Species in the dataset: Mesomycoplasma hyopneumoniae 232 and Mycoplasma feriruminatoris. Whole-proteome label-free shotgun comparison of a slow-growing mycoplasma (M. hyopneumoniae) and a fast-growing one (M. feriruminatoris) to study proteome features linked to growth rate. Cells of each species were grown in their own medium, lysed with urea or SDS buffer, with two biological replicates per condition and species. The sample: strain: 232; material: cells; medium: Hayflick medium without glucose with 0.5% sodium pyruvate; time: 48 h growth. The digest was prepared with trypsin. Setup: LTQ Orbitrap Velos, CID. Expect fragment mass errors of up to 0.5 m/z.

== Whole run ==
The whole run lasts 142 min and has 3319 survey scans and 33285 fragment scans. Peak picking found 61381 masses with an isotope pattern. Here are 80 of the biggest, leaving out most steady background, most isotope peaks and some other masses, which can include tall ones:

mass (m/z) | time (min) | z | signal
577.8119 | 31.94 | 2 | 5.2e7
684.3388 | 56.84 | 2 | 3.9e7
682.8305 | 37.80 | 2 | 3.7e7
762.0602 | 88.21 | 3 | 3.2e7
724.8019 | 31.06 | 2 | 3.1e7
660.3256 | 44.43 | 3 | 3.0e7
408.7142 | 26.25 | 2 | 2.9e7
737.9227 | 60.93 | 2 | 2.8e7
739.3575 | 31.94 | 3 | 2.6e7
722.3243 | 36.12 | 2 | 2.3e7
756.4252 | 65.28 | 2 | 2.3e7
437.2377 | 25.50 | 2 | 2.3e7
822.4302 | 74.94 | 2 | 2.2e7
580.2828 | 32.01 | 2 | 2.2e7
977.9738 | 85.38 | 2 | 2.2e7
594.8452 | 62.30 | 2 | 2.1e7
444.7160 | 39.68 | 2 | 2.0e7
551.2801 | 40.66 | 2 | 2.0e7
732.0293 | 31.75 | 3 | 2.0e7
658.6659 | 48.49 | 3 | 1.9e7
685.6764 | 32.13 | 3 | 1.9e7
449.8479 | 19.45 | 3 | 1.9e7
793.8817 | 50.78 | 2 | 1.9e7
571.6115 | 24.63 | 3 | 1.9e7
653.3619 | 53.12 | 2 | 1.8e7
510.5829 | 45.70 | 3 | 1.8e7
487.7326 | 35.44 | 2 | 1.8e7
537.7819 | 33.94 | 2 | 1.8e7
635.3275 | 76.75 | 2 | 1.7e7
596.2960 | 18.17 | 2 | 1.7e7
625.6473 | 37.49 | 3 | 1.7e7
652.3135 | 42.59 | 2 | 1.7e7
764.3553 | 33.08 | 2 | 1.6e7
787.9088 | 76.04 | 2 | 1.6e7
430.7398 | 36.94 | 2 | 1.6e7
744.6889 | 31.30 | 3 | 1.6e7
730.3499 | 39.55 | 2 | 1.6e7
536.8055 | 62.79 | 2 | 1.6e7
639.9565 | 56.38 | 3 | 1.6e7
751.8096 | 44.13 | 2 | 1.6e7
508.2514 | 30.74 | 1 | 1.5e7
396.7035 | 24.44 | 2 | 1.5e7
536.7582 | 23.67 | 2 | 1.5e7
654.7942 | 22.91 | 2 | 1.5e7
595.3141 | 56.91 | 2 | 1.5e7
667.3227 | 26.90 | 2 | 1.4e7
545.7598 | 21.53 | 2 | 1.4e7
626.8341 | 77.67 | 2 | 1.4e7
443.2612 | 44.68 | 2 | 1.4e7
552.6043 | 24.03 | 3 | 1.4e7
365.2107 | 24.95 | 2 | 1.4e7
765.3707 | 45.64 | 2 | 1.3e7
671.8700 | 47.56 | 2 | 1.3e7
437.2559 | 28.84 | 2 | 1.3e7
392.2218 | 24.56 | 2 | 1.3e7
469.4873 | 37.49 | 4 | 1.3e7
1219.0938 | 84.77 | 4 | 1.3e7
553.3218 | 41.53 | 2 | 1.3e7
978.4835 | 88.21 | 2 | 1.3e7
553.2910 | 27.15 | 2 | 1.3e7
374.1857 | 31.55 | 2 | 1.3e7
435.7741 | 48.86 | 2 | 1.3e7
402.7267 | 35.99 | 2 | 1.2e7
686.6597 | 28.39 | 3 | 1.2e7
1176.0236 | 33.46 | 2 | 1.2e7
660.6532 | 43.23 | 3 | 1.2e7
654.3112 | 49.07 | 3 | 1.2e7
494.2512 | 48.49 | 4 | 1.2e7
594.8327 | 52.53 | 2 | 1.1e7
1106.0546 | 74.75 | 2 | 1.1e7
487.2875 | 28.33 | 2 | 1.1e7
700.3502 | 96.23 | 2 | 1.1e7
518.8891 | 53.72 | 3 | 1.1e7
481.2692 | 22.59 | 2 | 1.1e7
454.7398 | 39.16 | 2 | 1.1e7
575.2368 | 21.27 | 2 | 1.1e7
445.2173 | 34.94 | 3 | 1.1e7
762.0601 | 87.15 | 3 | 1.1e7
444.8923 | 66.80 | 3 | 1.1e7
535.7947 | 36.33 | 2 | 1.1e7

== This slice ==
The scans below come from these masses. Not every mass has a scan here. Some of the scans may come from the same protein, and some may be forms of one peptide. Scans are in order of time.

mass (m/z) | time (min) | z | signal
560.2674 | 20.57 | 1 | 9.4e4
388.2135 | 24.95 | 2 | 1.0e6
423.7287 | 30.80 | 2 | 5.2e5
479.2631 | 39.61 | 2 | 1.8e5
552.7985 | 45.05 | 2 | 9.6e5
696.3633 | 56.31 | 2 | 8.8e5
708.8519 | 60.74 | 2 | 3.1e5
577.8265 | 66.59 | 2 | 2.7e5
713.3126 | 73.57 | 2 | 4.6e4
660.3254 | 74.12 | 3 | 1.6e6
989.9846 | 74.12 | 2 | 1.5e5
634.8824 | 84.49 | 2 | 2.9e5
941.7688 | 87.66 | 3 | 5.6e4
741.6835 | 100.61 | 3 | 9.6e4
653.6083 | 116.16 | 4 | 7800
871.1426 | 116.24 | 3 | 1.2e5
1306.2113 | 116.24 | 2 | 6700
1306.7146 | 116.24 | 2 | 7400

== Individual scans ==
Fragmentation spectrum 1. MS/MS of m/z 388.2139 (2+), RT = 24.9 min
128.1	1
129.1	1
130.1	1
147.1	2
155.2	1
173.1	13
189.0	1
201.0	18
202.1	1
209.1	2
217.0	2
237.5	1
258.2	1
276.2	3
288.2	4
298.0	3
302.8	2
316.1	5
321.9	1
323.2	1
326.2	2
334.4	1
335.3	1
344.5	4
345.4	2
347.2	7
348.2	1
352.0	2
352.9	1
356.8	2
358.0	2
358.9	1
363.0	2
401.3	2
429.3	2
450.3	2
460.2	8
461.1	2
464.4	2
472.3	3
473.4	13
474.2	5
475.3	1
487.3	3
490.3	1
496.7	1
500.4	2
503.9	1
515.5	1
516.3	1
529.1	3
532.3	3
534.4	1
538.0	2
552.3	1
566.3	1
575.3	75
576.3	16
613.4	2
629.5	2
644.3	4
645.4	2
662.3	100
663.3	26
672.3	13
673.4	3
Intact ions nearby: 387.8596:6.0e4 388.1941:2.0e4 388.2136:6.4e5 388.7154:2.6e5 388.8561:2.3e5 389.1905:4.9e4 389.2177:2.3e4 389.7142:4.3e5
Fragment matches:
* 276.2 = y2
* 347.2 = y3
* 460.2 = y4
* 575.3 = y5
* 662.3 = y6
* 201.0 = b2
* 316.1 = b3
* 629.5 = b6
* 644.3 = y6-H2O
* 173.1 = a2
* 472.3 = a5
* 461.1 = y4 M+1
* 576.3 = y5 M+1
* 645.4 = y6-H2O M+1
* 663.3 = y6 M+1
Possible identities:
1) ISDLAEK (confidence 99%)
Source protein: DNA-directed RNA polymerase subunit beta' (rpoC, Q5ZZS2, Mesomycoplasma hyopneumoniae)

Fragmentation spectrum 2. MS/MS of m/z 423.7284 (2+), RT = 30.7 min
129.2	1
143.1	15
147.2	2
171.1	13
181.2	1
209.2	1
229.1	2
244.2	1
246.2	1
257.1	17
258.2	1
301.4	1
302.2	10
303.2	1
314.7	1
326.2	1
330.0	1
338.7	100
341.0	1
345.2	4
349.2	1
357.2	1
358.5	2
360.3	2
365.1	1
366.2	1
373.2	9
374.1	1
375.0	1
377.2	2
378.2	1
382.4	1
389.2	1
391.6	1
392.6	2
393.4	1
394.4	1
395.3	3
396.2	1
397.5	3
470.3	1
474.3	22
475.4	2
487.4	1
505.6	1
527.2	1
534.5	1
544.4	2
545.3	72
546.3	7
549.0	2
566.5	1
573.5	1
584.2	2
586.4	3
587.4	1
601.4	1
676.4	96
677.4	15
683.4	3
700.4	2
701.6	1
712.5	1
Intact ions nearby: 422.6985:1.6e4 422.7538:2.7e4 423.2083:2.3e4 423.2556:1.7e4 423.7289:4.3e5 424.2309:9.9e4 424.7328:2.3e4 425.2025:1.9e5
Fragment matches:
* 474.3 = y4
* 545.3 = y5
* 676.4 = y6
* 338.7 = y6(2+)
* 395.3 = y7(2+)
* 171.1 = b2
* 302.2 = b3
* 373.2 = b4
* 683.4 = b7-NH3
* 143.1 = a2
* 345.2 = a4
* 374.1 = b4 M+1
* 475.4 = y4 M+1
* 546.3 = y5 M+1
* 677.4 = y6 M+1
Possible identities:
1) GLMANNVK (confidence 99%)
Source protein: DNA-directed RNA polymerase subunit beta' (rpoC, Q5ZZS2, Mesomycoplasma hyopneumoniae)

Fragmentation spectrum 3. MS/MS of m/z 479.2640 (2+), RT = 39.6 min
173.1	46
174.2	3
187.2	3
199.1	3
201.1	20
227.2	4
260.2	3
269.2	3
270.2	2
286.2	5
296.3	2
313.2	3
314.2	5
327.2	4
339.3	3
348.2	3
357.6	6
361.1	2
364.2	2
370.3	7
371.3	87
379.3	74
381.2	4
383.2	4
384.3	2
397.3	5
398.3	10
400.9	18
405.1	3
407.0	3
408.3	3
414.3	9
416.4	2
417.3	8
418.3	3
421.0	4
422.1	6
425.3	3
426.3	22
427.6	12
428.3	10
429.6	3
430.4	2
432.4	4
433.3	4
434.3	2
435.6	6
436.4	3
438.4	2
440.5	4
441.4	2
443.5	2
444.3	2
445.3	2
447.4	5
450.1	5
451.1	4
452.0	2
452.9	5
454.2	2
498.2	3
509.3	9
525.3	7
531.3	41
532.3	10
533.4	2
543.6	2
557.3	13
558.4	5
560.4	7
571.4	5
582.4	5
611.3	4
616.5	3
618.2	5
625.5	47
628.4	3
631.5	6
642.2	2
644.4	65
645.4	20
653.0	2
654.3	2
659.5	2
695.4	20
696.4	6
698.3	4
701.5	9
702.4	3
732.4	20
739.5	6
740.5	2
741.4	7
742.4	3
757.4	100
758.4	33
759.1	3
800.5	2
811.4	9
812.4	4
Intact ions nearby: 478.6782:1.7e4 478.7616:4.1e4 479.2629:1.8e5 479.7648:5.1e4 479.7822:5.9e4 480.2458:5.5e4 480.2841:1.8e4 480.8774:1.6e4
Fragment matches:
* 260.2 = y2
* 397.3 = y3
* 557.3 = y4
* 644.4 = y5
* 757.4 = y6
* 201.1 = b2
* 314.2 = b3
* 698.3 = b6
* 811.4 = b7
* 296.3 = b3-H2O
* 173.1 = a2
* 286.2 = a3
* 379.3 = y6(2+) or y3-H2O
* 558.4 = y4 M+1
* 645.4 = y5 M+1
* 758.4 = y6 M+1
* 812.4 = b7 M+1
Possible identities:
1) SILSC[Carbamidomethyl]HIK (confidence 99%)
Source protein: DNA-directed RNA polymerase subunit beta' (rpoC, Q5ZZS2, Mesomycoplasma hyopneumoniae)

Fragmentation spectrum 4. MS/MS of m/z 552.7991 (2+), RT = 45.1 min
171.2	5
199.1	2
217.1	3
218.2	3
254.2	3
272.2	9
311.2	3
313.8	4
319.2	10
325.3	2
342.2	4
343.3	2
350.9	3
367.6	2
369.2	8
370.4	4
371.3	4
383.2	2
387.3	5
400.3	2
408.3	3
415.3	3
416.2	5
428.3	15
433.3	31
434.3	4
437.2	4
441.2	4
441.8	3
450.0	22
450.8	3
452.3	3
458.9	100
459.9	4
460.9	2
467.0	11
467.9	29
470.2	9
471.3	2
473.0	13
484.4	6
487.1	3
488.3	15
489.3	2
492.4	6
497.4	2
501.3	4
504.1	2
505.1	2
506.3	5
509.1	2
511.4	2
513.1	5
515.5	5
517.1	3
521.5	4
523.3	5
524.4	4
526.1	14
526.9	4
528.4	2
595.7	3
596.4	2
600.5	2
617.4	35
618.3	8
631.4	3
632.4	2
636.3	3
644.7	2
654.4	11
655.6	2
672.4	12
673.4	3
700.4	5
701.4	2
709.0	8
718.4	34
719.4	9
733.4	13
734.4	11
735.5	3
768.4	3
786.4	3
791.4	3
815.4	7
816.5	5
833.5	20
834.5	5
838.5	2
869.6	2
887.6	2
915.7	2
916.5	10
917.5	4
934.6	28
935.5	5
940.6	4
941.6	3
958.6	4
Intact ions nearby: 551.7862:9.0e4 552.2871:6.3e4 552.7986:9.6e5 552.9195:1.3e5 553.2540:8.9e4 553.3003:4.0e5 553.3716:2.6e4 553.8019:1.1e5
Fragment matches:
* 218.2 = y2
* 319.2 = y3
* 433.3 = y4
* 617.4 = y6
* 718.4 = y7
* 833.5 = y8
* 934.6 = y9
* 467.9 = y9(2+)
* 171.2 = b2
* 272.2 = b3
* 387.3 = b4
* 488.3 = b5
* 672.4 = b7
* 786.4 = b8
* 958.6 = b10
* 415.3 = y4-H2O
* 416.2 = y4-NH3
* 528.4 = y5-H2O
* 700.4 = y7-H2O
* 815.4 = y8-H2O
* 916.5 = y9-H2O
* 458.9 = y9-H2O(2+)
* 254.2 = b3-H2O
* 369.2 = b4-H2O
* 470.2 = b5-H2O
* 654.4 = b7-H2O
* 768.4 = b8-H2O
* 940.6 = b10-H2O
* 434.3 = y4 M+1
* 471.3 = b5-H2O M+1
* 489.3 = b5 M+1
* 618.3 = y6 M+1
* 655.6 = b7-H2O M+1
* 673.4 = b7 M+1
* 719.4 = y7 M+1
* 834.5 = y8 M+1
* 935.5 = y9 M+1
Possible identities:
1) GLTDTALNTAK (confidence 99%)
Source protein: DNA-directed RNA polymerase subunit beta' (rpoC, Q5ZZS2, Mesomycoplasma hyopneumoniae)

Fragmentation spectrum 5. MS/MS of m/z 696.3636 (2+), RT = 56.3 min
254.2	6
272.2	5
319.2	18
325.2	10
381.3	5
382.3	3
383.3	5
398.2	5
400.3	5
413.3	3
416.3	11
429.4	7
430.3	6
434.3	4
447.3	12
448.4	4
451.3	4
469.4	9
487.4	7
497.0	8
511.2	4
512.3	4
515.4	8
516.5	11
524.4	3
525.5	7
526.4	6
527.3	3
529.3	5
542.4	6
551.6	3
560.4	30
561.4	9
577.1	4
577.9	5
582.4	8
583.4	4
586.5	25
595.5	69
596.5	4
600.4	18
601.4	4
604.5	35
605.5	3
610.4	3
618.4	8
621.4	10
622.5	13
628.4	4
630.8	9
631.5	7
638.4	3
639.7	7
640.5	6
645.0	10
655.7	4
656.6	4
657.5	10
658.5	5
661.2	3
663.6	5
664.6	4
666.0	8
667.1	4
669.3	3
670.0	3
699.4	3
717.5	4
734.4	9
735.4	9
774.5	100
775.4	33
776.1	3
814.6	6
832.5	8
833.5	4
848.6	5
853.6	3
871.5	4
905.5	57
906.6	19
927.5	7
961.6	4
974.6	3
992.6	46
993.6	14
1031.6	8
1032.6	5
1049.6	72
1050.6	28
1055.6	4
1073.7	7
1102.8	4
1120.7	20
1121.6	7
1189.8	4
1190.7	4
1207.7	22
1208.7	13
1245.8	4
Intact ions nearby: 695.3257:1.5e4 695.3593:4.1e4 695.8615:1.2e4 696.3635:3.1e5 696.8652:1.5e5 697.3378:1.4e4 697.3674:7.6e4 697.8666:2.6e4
Fragment matches:
* 319.2 = y3
* 447.3 = y4
* 560.4 = y5
* 774.5 = y7
* 905.5 = y8
* 992.6 = y9
* 1049.6 = y10
* 1120.7 = y11
* 1207.7 = y12
* 604.5 = y12(2+)
* 272.2 = b3
* 400.3 = b5
* 487.4 = b6
* 618.4 = b7
* 717.5 = b8
* 832.5 = b9
* 1073.7 = b11
* 1245.8 = b13
* 429.4 = y4-H2O
* 542.4 = y5-H2O
* 657.5 = y6-H2O
* 974.6 = y9-H2O
* 1031.6 = y10-H2O
* 516.5 = y10-H2O(2+)
* 595.5 = y12-H2O(2+)
* 254.2 = b3-H2O
* 325.2 = b4-H2O
* 469.4 = b6-H2O
* 600.4 = b7-H2O
* 699.4 = b8-H2O
* 927.5 = b10-H2O
* 1055.6 = b11-H2O
* 448.4 = y4 M+1
* 561.4 = y5 M+1
* 601.4 = b7-H2O M+1
* 658.5 = y6-H2O M+1
* 775.4 = y7 M+1
* 833.5 = b9 M+1
* 906.6 = y8 M+1
* 993.6 = y9 M+1
* 1050.6 = y10 M+1
* 1121.6 = y11 M+1
* 1208.7 = y12 M+1
Possible identities:
1) LASAGSMVDLQTAK (confidence 99%)
Source protein: DNA-directed RNA polymerase subunit beta' (rpoC, Q5ZZS2, Mesomycoplasma hyopneumoniae)

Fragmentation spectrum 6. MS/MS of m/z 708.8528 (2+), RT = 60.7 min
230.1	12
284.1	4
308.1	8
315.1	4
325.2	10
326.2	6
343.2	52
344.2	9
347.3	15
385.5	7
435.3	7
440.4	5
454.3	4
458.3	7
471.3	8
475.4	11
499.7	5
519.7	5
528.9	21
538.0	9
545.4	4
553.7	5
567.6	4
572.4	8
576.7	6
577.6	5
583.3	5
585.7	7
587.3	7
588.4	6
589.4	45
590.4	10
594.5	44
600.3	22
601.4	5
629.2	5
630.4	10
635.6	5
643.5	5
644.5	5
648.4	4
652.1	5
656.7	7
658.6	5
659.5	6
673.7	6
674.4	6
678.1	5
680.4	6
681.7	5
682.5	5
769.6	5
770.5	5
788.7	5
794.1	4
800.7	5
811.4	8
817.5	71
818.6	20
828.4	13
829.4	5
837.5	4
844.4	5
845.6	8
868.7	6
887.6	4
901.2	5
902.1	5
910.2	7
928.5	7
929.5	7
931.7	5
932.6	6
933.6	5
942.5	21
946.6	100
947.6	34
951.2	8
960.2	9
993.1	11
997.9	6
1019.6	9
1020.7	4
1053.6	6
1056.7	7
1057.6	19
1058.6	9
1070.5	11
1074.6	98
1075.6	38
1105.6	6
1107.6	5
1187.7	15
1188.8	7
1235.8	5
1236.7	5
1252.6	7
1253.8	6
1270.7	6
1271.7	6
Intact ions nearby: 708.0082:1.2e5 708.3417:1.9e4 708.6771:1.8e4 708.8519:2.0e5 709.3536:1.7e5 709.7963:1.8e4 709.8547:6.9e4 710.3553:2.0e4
Fragment matches:
* 347.3 = y3
* 475.4 = y4
* 589.4 = y5
* 817.5 = y7
* 946.6 = y8
* 1074.6 = y9
* 538.0 = y9(2+)
* 1187.7 = y10
* 594.5 = y10(2+)
* 230.1 = b2
* 343.2 = b3
* 471.3 = b4
* 600.3 = b5
* 828.4 = b7
* 942.5 = b8
* 1070.5 = b9
* 1270.7 = b11
* 458.3 = y4-NH3
* 928.5 = y8-H2O
* 929.5 = y8-NH3
* 1057.6 = y9-NH3
* 528.9 = y9-H2O(2+)
* 325.2 = b3-H2O
* 454.3 = b4-NH3
* 583.3 = b5-NH3
* 811.4 = b7-NH3
* 1053.6 = b9-NH3
* 1252.6 = b11-H2O
* 590.4 = y5 M+1
* 601.4 = b5 M+1
* 818.6 = y7 M+1
* 829.4 = b7 M+1
* 947.6 = y8 M+1
* 1058.6 = y9-NH3 M+1
* 1075.6 = y9 M+1
* 1188.8 = y10 M+1
* 1253.8 = b11-H2O M+1
* 1271.7 = b11 M+1
Possible identities:
1) NDIQEDLNQSIK (confidence 99%)
Source protein: DNA-directed RNA polymerase subunit beta' (rpoC, Q5ZZS2, Mesomycoplasma hyopneumoniae)

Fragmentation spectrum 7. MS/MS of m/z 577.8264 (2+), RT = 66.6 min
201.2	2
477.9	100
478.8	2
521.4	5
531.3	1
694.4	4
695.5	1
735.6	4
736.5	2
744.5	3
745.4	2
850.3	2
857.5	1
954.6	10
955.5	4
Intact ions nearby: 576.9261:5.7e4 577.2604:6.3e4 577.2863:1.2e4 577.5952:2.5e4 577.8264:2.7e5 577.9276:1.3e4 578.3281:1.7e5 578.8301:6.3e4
Fragment matches:
* 531.3 = y5
* 694.4 = y6
* 857.5 = y7
* 954.6 = y8
* 477.9 = y8(2+)
* 521.4 = y9(2+)
* 201.2 = b2
* 695.5 = y6 M+1
* 955.5 = y8 M+1
Possible identities:
1) ISPYYGIITK (confidence 99%)
Source protein: DNA-directed RNA polymerase subunit beta' (rpoC, Q5ZZS2, Mesomycoplasma hyopneumoniae)

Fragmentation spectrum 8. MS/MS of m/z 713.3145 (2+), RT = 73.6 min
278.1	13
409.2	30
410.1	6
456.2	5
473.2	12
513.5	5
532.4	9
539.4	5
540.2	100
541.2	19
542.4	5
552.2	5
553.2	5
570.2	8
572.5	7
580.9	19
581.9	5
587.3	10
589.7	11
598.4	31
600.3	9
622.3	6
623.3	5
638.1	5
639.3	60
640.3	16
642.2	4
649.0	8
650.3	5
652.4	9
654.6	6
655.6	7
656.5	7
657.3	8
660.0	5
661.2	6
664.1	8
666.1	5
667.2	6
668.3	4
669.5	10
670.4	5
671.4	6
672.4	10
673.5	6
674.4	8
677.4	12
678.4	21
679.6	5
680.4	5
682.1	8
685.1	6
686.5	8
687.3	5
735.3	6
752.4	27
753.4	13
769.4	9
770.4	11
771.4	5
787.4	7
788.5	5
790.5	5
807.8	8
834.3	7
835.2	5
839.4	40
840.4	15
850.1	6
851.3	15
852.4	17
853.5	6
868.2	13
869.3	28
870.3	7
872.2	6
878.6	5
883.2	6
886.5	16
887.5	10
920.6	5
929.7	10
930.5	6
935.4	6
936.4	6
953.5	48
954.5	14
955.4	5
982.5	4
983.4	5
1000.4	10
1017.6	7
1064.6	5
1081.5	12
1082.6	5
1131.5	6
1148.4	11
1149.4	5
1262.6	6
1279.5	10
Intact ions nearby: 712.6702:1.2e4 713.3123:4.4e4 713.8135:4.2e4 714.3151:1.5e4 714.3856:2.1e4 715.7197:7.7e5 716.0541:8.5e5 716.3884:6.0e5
Fragment matches:
* 278.1 = y2
* 409.2 = y3
* 540.2 = y4
* 639.3 = y5
* 752.4 = y6
* 839.4 = y7
* 953.5 = y8
* 1081.5 = y9
* 598.4 = y10(2+)
* 473.2 = b4
* 587.3 = b5
* 674.4 = b6
* 787.4 = b7
* 886.5 = b8
* 1017.6 = b9
* 1148.4 = b10
* 1279.5 = b11
* 622.3 = y5-NH3
* 935.4 = y8-H2O
* 532.4 = y9-H2O(2+)
* 456.2 = b4-NH3
* 570.2 = b5-NH3
* 769.4 = b7-H2O
* 770.4 = b7-NH3
* 869.3 = b8-NH3
* 1000.4 = b9-NH3
* 1131.5 = b10-NH3
* 1262.6 = b11-NH3
* 410.1 = y3 M+1
* 541.2 = y4 M+1
* 640.3 = y5 M+1
* 753.4 = y6 M+1
* 771.4 = b7-NH3 M+1
* 788.5 = b7 M+1
* 840.4 = y7 M+1
* 870.3 = b8-NH3 M+1
* 887.5 = b8 M+1
* 954.5 = y8 M+1
* 1082.6 = y9 M+1
* 1149.4 = b10 M+1
Possible identities:
1) DDNQNSLVMMMK (confidence 99%)
Source protein: DNA-directed RNA polymerase subunit beta' (rpoC, Q5ZZS2, Mesomycoplasma hyopneumoniae)

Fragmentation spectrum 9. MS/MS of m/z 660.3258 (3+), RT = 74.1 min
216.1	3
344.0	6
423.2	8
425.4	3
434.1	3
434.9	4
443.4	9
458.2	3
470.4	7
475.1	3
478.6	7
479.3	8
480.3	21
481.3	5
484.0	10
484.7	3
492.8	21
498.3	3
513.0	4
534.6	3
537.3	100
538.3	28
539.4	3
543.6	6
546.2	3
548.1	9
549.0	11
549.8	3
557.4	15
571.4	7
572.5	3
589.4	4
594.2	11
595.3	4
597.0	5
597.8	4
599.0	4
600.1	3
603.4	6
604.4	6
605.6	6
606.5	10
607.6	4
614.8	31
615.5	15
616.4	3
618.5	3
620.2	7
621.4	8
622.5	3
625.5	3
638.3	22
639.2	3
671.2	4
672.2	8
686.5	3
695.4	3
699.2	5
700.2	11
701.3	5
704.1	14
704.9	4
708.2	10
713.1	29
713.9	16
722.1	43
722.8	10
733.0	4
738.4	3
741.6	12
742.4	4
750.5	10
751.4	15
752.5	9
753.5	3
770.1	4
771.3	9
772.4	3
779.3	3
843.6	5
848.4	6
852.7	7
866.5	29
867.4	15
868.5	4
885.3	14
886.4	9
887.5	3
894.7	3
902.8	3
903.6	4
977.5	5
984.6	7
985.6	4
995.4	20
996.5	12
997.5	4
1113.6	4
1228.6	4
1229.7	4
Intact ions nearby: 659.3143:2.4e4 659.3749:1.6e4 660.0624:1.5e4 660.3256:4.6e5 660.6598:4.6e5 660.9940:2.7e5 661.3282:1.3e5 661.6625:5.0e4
Fragment matches:
* 423.2 = y3
* 480.3 = y4
* 537.3 = y5
* 638.3 = y6
* 751.4 = y7
* 866.5 = y8
* 995.4 = y9
* 498.3 = y9(2+)
* 700.2 = b7
* 771.3 = b8
* 885.3 = b9
* 443.4 = b9(2+)
* 984.6 = b10
* 492.8 = b10(2+)
* 1113.6 = b11
* 557.4 = b11(2+)
* 1228.6 = b12
* 614.8 = b12(2+)
* 722.1 = b14(2+)
* 750.5 = b15(2+)
* 848.4 = y8-H2O
* 741.6 = b15-H2O(2+)
* 548.1 = y10(2+) or b11-H2O(2+)
* 481.3 = y4 M+1
* 538.3 = y5 M+1
* 639.2 = y6 M+1
* 701.3 = b7 M+1
* 752.5 = y7 M+1
* 772.4 = b8 M+1
* 867.4 = y8 M+1
* 886.4 = b9 M+1
* 985.6 = b10 M+1
* 996.5 = y9 M+1
Possible identities:
1) TFHTGGVANVEDITGGFTR (confidence 99%)
Source protein: DNA-directed RNA polymerase subunit beta' (rpoC, Q5ZZS2, Mesomycoplasma hyopneumoniae)

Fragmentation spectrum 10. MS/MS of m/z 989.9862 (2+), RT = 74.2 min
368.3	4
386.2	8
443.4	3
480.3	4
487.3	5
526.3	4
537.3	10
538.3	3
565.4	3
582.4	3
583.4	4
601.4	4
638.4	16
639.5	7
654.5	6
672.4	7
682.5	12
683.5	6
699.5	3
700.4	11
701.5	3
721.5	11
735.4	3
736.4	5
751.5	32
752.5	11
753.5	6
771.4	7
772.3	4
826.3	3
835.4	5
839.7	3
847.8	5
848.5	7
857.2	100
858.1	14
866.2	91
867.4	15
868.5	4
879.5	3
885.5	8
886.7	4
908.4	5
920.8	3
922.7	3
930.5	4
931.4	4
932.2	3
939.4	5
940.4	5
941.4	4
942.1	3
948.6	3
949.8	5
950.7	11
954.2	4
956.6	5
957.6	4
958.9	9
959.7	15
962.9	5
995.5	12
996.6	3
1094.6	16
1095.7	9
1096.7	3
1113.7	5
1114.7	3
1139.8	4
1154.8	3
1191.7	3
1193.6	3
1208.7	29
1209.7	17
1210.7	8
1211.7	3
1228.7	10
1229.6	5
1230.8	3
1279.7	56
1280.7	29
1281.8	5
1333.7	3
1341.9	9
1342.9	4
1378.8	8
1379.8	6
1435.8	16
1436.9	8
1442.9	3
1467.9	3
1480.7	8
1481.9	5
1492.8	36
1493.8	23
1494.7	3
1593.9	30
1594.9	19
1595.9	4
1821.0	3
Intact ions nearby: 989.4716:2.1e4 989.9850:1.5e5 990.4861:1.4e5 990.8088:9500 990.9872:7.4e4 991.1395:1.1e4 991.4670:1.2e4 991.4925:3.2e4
Same neutral mass as scan 9, at another charge and at about the same time. Recurring here: that scan's b9, b11, b12, y4, y5, y6, y7 and y9.
Fragment matches:
* 480.3 = y4
* 537.3 = y5
* 638.4 = y6
* 751.5 = y7
* 995.5 = y9
* 1094.6 = y10
* 1208.7 = y11
* 1279.7 = y12
* 1378.8 = y13
* 1435.8 = y14
* 1492.8 = y15
* 1593.9 = y16
* 866.2 = y17(2+)
* 386.2 = b3
* 487.3 = b4
* 601.4 = b6
* 700.4 = b7
* 771.4 = b8
* 885.5 = b9
* 1113.7 = b11
* 1228.7 = b12
* 1341.9 = b13
* 848.5 = y8-H2O
* 1191.7 = y11-NH3
* 857.2 = y17-H2O(2+)
* 368.3 = b3-H2O
* 526.3 = b5-H2O
* 583.4 = b6-H2O
* 682.5 = b7-H2O
* 672.4 = a7
* 956.6 = a10
* 538.3 = y5 M+1
* 639.5 = y6 M+1
* 683.5 = b7-H2O M+1
* 701.5 = b7 M+1
* 752.5 = y7 M+1
* 772.3 = b8 M+1
* 996.6 = y9 M+1
* 1095.7 = y10 M+1
* 1114.7 = b11 M+1
* 1209.7 = y11 M+1
* 1229.6 = b12 M+1
* 1280.7 = y12 M+1
* 1342.9 = b13 M+1
* 1379.8 = y13 M+1
* 1436.9 = y14 M+1
* 1493.8 = y15 M+1
* 1594.9 = y16 M+1
Possible identities:
1) TFHTGGVANVEDITGGFTR (confidence 99%)
Source protein: DNA-directed RNA polymerase subunit beta' (rpoC, Q5ZZS2, Mesomycoplasma hyopneumoniae)

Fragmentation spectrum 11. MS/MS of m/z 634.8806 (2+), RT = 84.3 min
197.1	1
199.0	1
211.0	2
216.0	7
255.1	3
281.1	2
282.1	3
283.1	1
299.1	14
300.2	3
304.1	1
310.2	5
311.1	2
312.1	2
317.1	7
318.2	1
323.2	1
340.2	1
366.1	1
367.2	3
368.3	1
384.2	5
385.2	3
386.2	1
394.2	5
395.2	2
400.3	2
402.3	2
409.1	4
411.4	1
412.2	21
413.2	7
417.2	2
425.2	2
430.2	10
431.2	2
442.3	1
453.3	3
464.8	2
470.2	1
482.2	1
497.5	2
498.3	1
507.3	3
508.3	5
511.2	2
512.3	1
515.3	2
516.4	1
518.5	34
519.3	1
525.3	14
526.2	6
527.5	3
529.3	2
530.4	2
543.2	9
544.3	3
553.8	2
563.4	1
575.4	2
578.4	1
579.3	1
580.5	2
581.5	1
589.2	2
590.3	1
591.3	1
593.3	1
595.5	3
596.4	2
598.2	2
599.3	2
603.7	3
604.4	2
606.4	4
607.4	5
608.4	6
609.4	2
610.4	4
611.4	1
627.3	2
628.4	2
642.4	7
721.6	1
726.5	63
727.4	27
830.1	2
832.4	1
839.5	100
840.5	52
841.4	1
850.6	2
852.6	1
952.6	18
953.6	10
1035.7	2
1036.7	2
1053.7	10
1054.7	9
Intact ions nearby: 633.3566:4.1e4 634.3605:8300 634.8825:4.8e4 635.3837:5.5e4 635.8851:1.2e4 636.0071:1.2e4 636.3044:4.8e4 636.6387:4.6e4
Fragment matches:
* 627.3 = y5
* 726.5 = y6
* 839.5 = y7
* 952.6 = y8
* 1053.7 = y9
* 527.5 = y9(2+)
* 216.0 = b2
* 317.1 = b3
* 430.2 = b4
* 543.2 = b5
* 642.4 = b6
* 610.4 = y5-NH3
* 1035.7 = y9-H2O
* 518.5 = y9-H2O(2+)
* 299.1 = b3-H2O
* 412.2 = b4-H2O
* 525.3 = b5-H2O
* 402.3 = a4
* 515.3 = a5
* 431.2 = b4 M+1
* 544.3 = b5 M+1
* 611.4 = y5-NH3 M+1
* 727.4 = y6 M+1
* 840.5 = y7 M+1
* 953.6 = y8 M+1
* 1054.7 = y9 M+1
Possible identities:
1) TNTIIVPLLER (confidence 99%)
Source protein: DNA-directed RNA polymerase subunit beta' (rpoC, Q5ZZS2, Mesomycoplasma hyopneumoniae)

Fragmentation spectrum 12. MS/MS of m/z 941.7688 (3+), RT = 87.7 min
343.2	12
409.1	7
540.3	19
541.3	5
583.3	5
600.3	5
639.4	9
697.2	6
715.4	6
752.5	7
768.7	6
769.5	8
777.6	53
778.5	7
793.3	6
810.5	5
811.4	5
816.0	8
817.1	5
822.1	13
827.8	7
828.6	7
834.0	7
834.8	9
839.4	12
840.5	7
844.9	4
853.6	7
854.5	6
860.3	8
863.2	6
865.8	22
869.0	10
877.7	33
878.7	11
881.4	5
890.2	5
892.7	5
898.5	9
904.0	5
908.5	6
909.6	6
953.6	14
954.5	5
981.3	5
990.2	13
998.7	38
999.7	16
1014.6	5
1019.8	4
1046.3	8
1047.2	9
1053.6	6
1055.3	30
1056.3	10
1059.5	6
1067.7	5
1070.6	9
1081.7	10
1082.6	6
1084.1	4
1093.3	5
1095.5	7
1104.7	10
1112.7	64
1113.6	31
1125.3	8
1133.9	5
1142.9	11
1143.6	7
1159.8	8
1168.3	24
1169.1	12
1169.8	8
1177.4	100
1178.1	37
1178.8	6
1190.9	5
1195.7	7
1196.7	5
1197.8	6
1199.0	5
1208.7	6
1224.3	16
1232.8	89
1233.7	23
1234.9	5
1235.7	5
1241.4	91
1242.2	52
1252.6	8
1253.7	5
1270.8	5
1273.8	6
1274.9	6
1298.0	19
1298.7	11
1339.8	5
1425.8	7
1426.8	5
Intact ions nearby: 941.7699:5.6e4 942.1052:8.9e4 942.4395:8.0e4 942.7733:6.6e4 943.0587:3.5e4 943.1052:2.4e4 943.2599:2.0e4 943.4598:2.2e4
Compared with scan 8, the neutral mass is about 1397.67 Da heavier. Shared peaks include scan 8's y3, y4, y5, y6, y7, y8 and y9.
Fragment matches:
* 409.1 = y3
* 540.3 = y4
* 639.4 = y5
* 752.5 = y6
* 839.4 = y7
* 953.6 = y8
* 1081.7 = y9
* 1195.7 = y10
* 777.6 = y13(2+)
* 834.0 = y14(2+)
* 877.7 = y15(2+)
* 998.7 = y17(2+)
* 1055.3 = y18(2+)
* 1112.7 = y19(2+)
* 1177.4 = y20(2+)
* 1241.4 = y21(2+)
* 1298.0 = y22(2+)
* 865.8 = y22(3+)
* 343.2 = b3
* 600.3 = b5
* 715.4 = b6
* 828.6 = b7
* 1070.6 = b9
* 1093.3 = b19(2+)
* 1142.9 = b20(2+)
* 1273.8 = b22(2+)
* 1168.3 = y20-H2O(2+)
* 583.3 = b5-NH3
* 810.5 = b7-H2O
* 1252.6 = b11-H2O
* 840.5 = y7 M+1
* 954.5 = y8 M+1
* 1082.6 = y9 M+1
* 1196.7 = y10 M+1
Possible identities:
1) NDIQEDLNQSIKDDNQNSLVMMMK (confidence 99%)
Source protein: DNA-directed RNA polymerase subunit beta' (rpoC, Q5ZZS2, Mesomycoplasma hyopneumoniae)

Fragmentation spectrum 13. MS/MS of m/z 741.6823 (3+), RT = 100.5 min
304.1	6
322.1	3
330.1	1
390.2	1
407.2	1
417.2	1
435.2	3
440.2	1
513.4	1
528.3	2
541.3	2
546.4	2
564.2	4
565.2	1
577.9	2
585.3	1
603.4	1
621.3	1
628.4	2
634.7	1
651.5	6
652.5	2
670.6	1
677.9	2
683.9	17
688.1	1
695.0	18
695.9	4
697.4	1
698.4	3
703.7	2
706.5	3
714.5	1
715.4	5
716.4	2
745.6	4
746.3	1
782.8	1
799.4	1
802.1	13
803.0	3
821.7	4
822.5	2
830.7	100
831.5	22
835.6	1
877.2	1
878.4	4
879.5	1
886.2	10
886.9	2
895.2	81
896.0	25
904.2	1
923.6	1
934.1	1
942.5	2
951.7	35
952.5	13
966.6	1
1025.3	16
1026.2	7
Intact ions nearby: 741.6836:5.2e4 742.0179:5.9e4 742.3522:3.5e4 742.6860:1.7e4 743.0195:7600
Fragment matches:
* 628.4 = y6
* 715.4 = y7
* 878.4 = y8
* 651.5 = y11(2+)
* 695.0 = y12(2+)
* 802.1 = y14(2+)
* 830.7 = y15(2+)
* 895.2 = y16(2+)
* 951.7 = y17(2+)
* 683.9 = y18(3+)
* 322.1 = b3
* 435.2 = b4
* 564.2 = b5
* 942.5 = y17-H2O(2+)
* 304.1 = b3-H2O
* 886.2 = y16-H2O(2+) or y16-NH3(2+)
* 1025.3 = y18(2+) or b19(2+)
* 565.2 = b5 M+1
* 716.4 = y7 M+1
* 879.5 = y8 M+1
Possible identities:
1) SSFLEGLTSFEFYSSTHGAR (confidence 99%)
Source protein: DNA-directed RNA polymerase subunit beta' (rpoC, Q5ZZS2, Mesomycoplasma hyopneumoniae)

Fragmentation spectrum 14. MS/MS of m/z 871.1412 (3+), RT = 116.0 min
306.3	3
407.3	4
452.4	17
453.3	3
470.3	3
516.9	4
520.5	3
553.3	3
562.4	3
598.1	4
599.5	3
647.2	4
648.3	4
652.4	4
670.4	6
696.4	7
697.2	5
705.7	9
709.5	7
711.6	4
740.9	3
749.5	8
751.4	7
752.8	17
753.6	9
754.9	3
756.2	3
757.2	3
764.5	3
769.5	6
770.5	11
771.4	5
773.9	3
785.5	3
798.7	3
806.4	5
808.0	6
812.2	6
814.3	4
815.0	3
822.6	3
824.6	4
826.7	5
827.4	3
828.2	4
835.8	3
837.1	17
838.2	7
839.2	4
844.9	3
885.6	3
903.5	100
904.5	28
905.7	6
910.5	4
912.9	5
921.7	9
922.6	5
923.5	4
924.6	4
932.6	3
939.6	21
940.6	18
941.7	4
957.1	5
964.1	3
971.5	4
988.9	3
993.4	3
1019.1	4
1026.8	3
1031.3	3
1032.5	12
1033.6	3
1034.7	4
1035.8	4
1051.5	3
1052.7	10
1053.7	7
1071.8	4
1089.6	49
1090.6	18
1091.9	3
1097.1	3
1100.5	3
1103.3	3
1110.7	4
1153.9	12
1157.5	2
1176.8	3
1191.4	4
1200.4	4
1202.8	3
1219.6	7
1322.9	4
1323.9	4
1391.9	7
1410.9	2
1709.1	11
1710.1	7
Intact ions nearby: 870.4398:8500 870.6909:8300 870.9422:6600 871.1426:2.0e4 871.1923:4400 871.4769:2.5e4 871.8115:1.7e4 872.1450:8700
Fragment matches:
* 306.3 = y2
* 407.3 = y3
* 749.5 = y6
* 806.4 = y7
* 903.5 = y8
* 452.4 = y8(2+)
* 1032.5 = y9
* 1089.6 = y10
* 709.5 = y13(2+)
* 837.1 = y16(2+)
* 1071.8 = y21(2+)
* 470.3 = b5
* 599.5 = b6
* 670.4 = b7
* 769.5 = b8
* 939.6 = b10
* 1052.7 = b11
* 1322.9 = b14
* 705.7 = b15(2+)
* 1709.1 = b18
* 1153.9 = b24(2+)
* 652.4 = b7-H2O
* 1034.7 = b11-H2O
* 1391.9 = b15-H2O
* 921.7 = b10-H2O or y18(2+)
* 904.5 = y8 M+1
* 1033.6 = y9 M+1
* 1053.7 = b11 M+1
* 1090.6 = y10 M+1
* 1710.1 = b18 M+1
Possible identities:
1) LVSIGEAVGIIAAQSIGEPGTQLTMR (confidence 99%)
Source protein: DNA-directed RNA polymerase subunit beta' (rpoC, Q5ZZS2, Mesomycoplasma hyopneumoniae)

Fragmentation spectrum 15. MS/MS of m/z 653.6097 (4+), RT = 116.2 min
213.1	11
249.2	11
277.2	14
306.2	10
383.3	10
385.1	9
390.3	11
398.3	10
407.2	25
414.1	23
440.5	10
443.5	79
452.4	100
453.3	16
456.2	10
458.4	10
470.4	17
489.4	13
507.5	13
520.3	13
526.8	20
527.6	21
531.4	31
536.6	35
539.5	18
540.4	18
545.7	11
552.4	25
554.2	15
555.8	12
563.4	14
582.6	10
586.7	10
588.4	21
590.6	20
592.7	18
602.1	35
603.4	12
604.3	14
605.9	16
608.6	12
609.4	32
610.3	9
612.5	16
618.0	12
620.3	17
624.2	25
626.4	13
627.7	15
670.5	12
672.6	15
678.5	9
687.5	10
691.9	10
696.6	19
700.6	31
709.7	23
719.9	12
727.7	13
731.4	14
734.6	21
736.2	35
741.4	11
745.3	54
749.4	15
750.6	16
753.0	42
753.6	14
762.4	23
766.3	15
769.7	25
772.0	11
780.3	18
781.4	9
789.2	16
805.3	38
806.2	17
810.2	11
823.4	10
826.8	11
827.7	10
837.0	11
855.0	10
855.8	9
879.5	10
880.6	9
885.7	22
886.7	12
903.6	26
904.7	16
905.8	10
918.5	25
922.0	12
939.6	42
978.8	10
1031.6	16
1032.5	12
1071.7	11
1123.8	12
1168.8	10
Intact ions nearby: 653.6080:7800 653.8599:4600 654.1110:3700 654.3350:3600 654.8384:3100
The same neutral mass as scan 14, at another charge and at about the same time. Recurring here: that scan's b7, b8, b10, y2, y3, y6, y13(2+) and y16(2+).
Fragment matches:
* 306.2 = y2
* 407.2 = y3
* 520.3 = y4
* 749.4 = y6
* 602.1 = y11(2+)
* 709.7 = y13(2+)
* 745.3 = y14(2+)
* 837.0 = y16(2+)
* 922.0 = y18(2+)
* 470.4 = b5
* 670.5 = b7
* 769.7 = b8
* 939.6 = b10
* 1123.8 = b12
* 855.0 = b18(2+)
* 700.6 = y13-H2O(2+)
* 753.0 = b16-H2O(2+)
* 452.4 = y8(2+) or b5-H2O
* 903.6 = y8 or b19(2+)
* 1071.7 = y21(2+) or y10-H2O
Possible identities:
1) LVSIGEAVGIIAAQSIGEPGTQLTMR (confidence 99%)
Source protein: DNA-directed RNA polymerase subunit beta' (rpoC, Q5ZZS2, Mesomycoplasma hyopneumoniae)

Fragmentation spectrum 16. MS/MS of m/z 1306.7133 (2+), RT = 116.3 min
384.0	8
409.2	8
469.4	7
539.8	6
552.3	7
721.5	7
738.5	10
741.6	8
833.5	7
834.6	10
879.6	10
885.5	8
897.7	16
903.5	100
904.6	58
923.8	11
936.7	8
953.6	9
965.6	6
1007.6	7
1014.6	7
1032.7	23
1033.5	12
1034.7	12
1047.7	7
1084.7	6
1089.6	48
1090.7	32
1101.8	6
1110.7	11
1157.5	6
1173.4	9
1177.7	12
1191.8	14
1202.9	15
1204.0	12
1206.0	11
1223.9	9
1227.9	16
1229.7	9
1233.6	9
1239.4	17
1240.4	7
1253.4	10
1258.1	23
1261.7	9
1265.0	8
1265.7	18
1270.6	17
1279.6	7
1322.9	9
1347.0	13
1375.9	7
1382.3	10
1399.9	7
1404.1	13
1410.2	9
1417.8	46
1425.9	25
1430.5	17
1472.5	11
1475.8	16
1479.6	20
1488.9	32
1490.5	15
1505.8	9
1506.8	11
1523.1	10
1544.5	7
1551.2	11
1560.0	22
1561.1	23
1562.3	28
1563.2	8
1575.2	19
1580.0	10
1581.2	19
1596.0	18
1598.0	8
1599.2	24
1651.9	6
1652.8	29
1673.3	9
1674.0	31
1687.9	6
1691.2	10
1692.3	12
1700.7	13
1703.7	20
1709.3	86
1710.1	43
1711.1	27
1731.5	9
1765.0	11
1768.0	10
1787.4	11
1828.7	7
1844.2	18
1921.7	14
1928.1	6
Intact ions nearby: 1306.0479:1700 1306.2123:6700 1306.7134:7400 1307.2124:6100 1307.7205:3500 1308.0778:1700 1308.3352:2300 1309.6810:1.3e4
Fragment matches:
* 903.5 = y8
* 1032.7 = y9
* 1089.6 = y10
* 1202.9 = y11
* 1417.8 = y13
* 1488.9 = y14
* 1560.0 = y15
* 1322.9 = b14
* 1523.1 = b16
* 1580.0 = b17
* 1709.3 = b18
* 885.5 = y8-H2O
* 1014.6 = y9-H2O
* 1399.9 = y13-H2O
* 1768.0 = y17-H2O
* 1034.7 = b11-H2O
* 1691.2 = b18-H2O
* 741.6 = a8
* 904.6 = y8 M+1
* 1090.7 = y10 M+1
* 1204.0 = y11 M+1
* 1561.1 = y15 M+1
* 1710.1 = b18 M+1
Possible identities:
1) LVSIGEAVGIIAAQSIGEPGTQLTMR picked at isotope +1 (confidence 90%)
Source protein: DNA-directed RNA polymerase subunit beta' (rpoC, Q5ZZS2, Mesomycoplasma hyopneumoniae)

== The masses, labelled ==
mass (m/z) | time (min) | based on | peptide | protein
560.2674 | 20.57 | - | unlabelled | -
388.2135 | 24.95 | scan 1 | ISDLAEK | rpoC
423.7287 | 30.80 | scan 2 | GLMANNVK | rpoC
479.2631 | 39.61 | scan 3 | SILSC[Carbamidomethyl]HIK | rpoC
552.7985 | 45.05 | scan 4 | GLTDTALNTAK | rpoC
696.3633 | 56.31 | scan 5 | LASAGSMVDLQTAK | rpoC
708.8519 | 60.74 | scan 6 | NDIQEDLNQSIK | rpoC
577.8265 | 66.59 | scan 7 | ISPYYGIITK | rpoC
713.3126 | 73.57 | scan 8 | DDNQNSLVMMMK | rpoC
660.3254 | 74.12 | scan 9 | TFHTGGVANVEDITGGFTR | rpoC
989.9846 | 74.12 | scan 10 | TFHTGGVANVEDITGGFTR | rpoC
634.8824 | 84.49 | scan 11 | TNTIIVPLLER | rpoC
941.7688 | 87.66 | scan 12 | NDIQEDLNQSIKDDNQNSLVMMMK | rpoC
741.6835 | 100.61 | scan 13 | SSFLEGLTSFEFYSSTHGAR | rpoC
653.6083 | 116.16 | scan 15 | LVSIGEAVGIIAAQSIGEPGTQLTMR | rpoC
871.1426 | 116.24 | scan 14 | LVSIGEAVGIIAAQSIGEPGTQLTMR | rpoC
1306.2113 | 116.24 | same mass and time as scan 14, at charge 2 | LVSIGEAVGIIAAQSIGEPGTQLTMR | rpoC
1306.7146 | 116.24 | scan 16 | LVSIGEAVGIIAAQSIGEPGTQLTMR picked at isotope +1 | rpoC

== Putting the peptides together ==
- Scans 1, 2, 3, 4, 5, 6, 7, 8, 9, 10, 11, 12, 13, 14, 15 and 16: 13 peptides of DNA-directed RNA polymerase subunit beta' (rpoC, Q5ZZS2, Mesomycoplasma hyopneumoniae). These scans cover residues 894-917, 935-942, 964-983, 985-995, 1033-1043, 1061-1074, 1088-1095, 1112-1156 and 1174-1190 of its 1412 residues.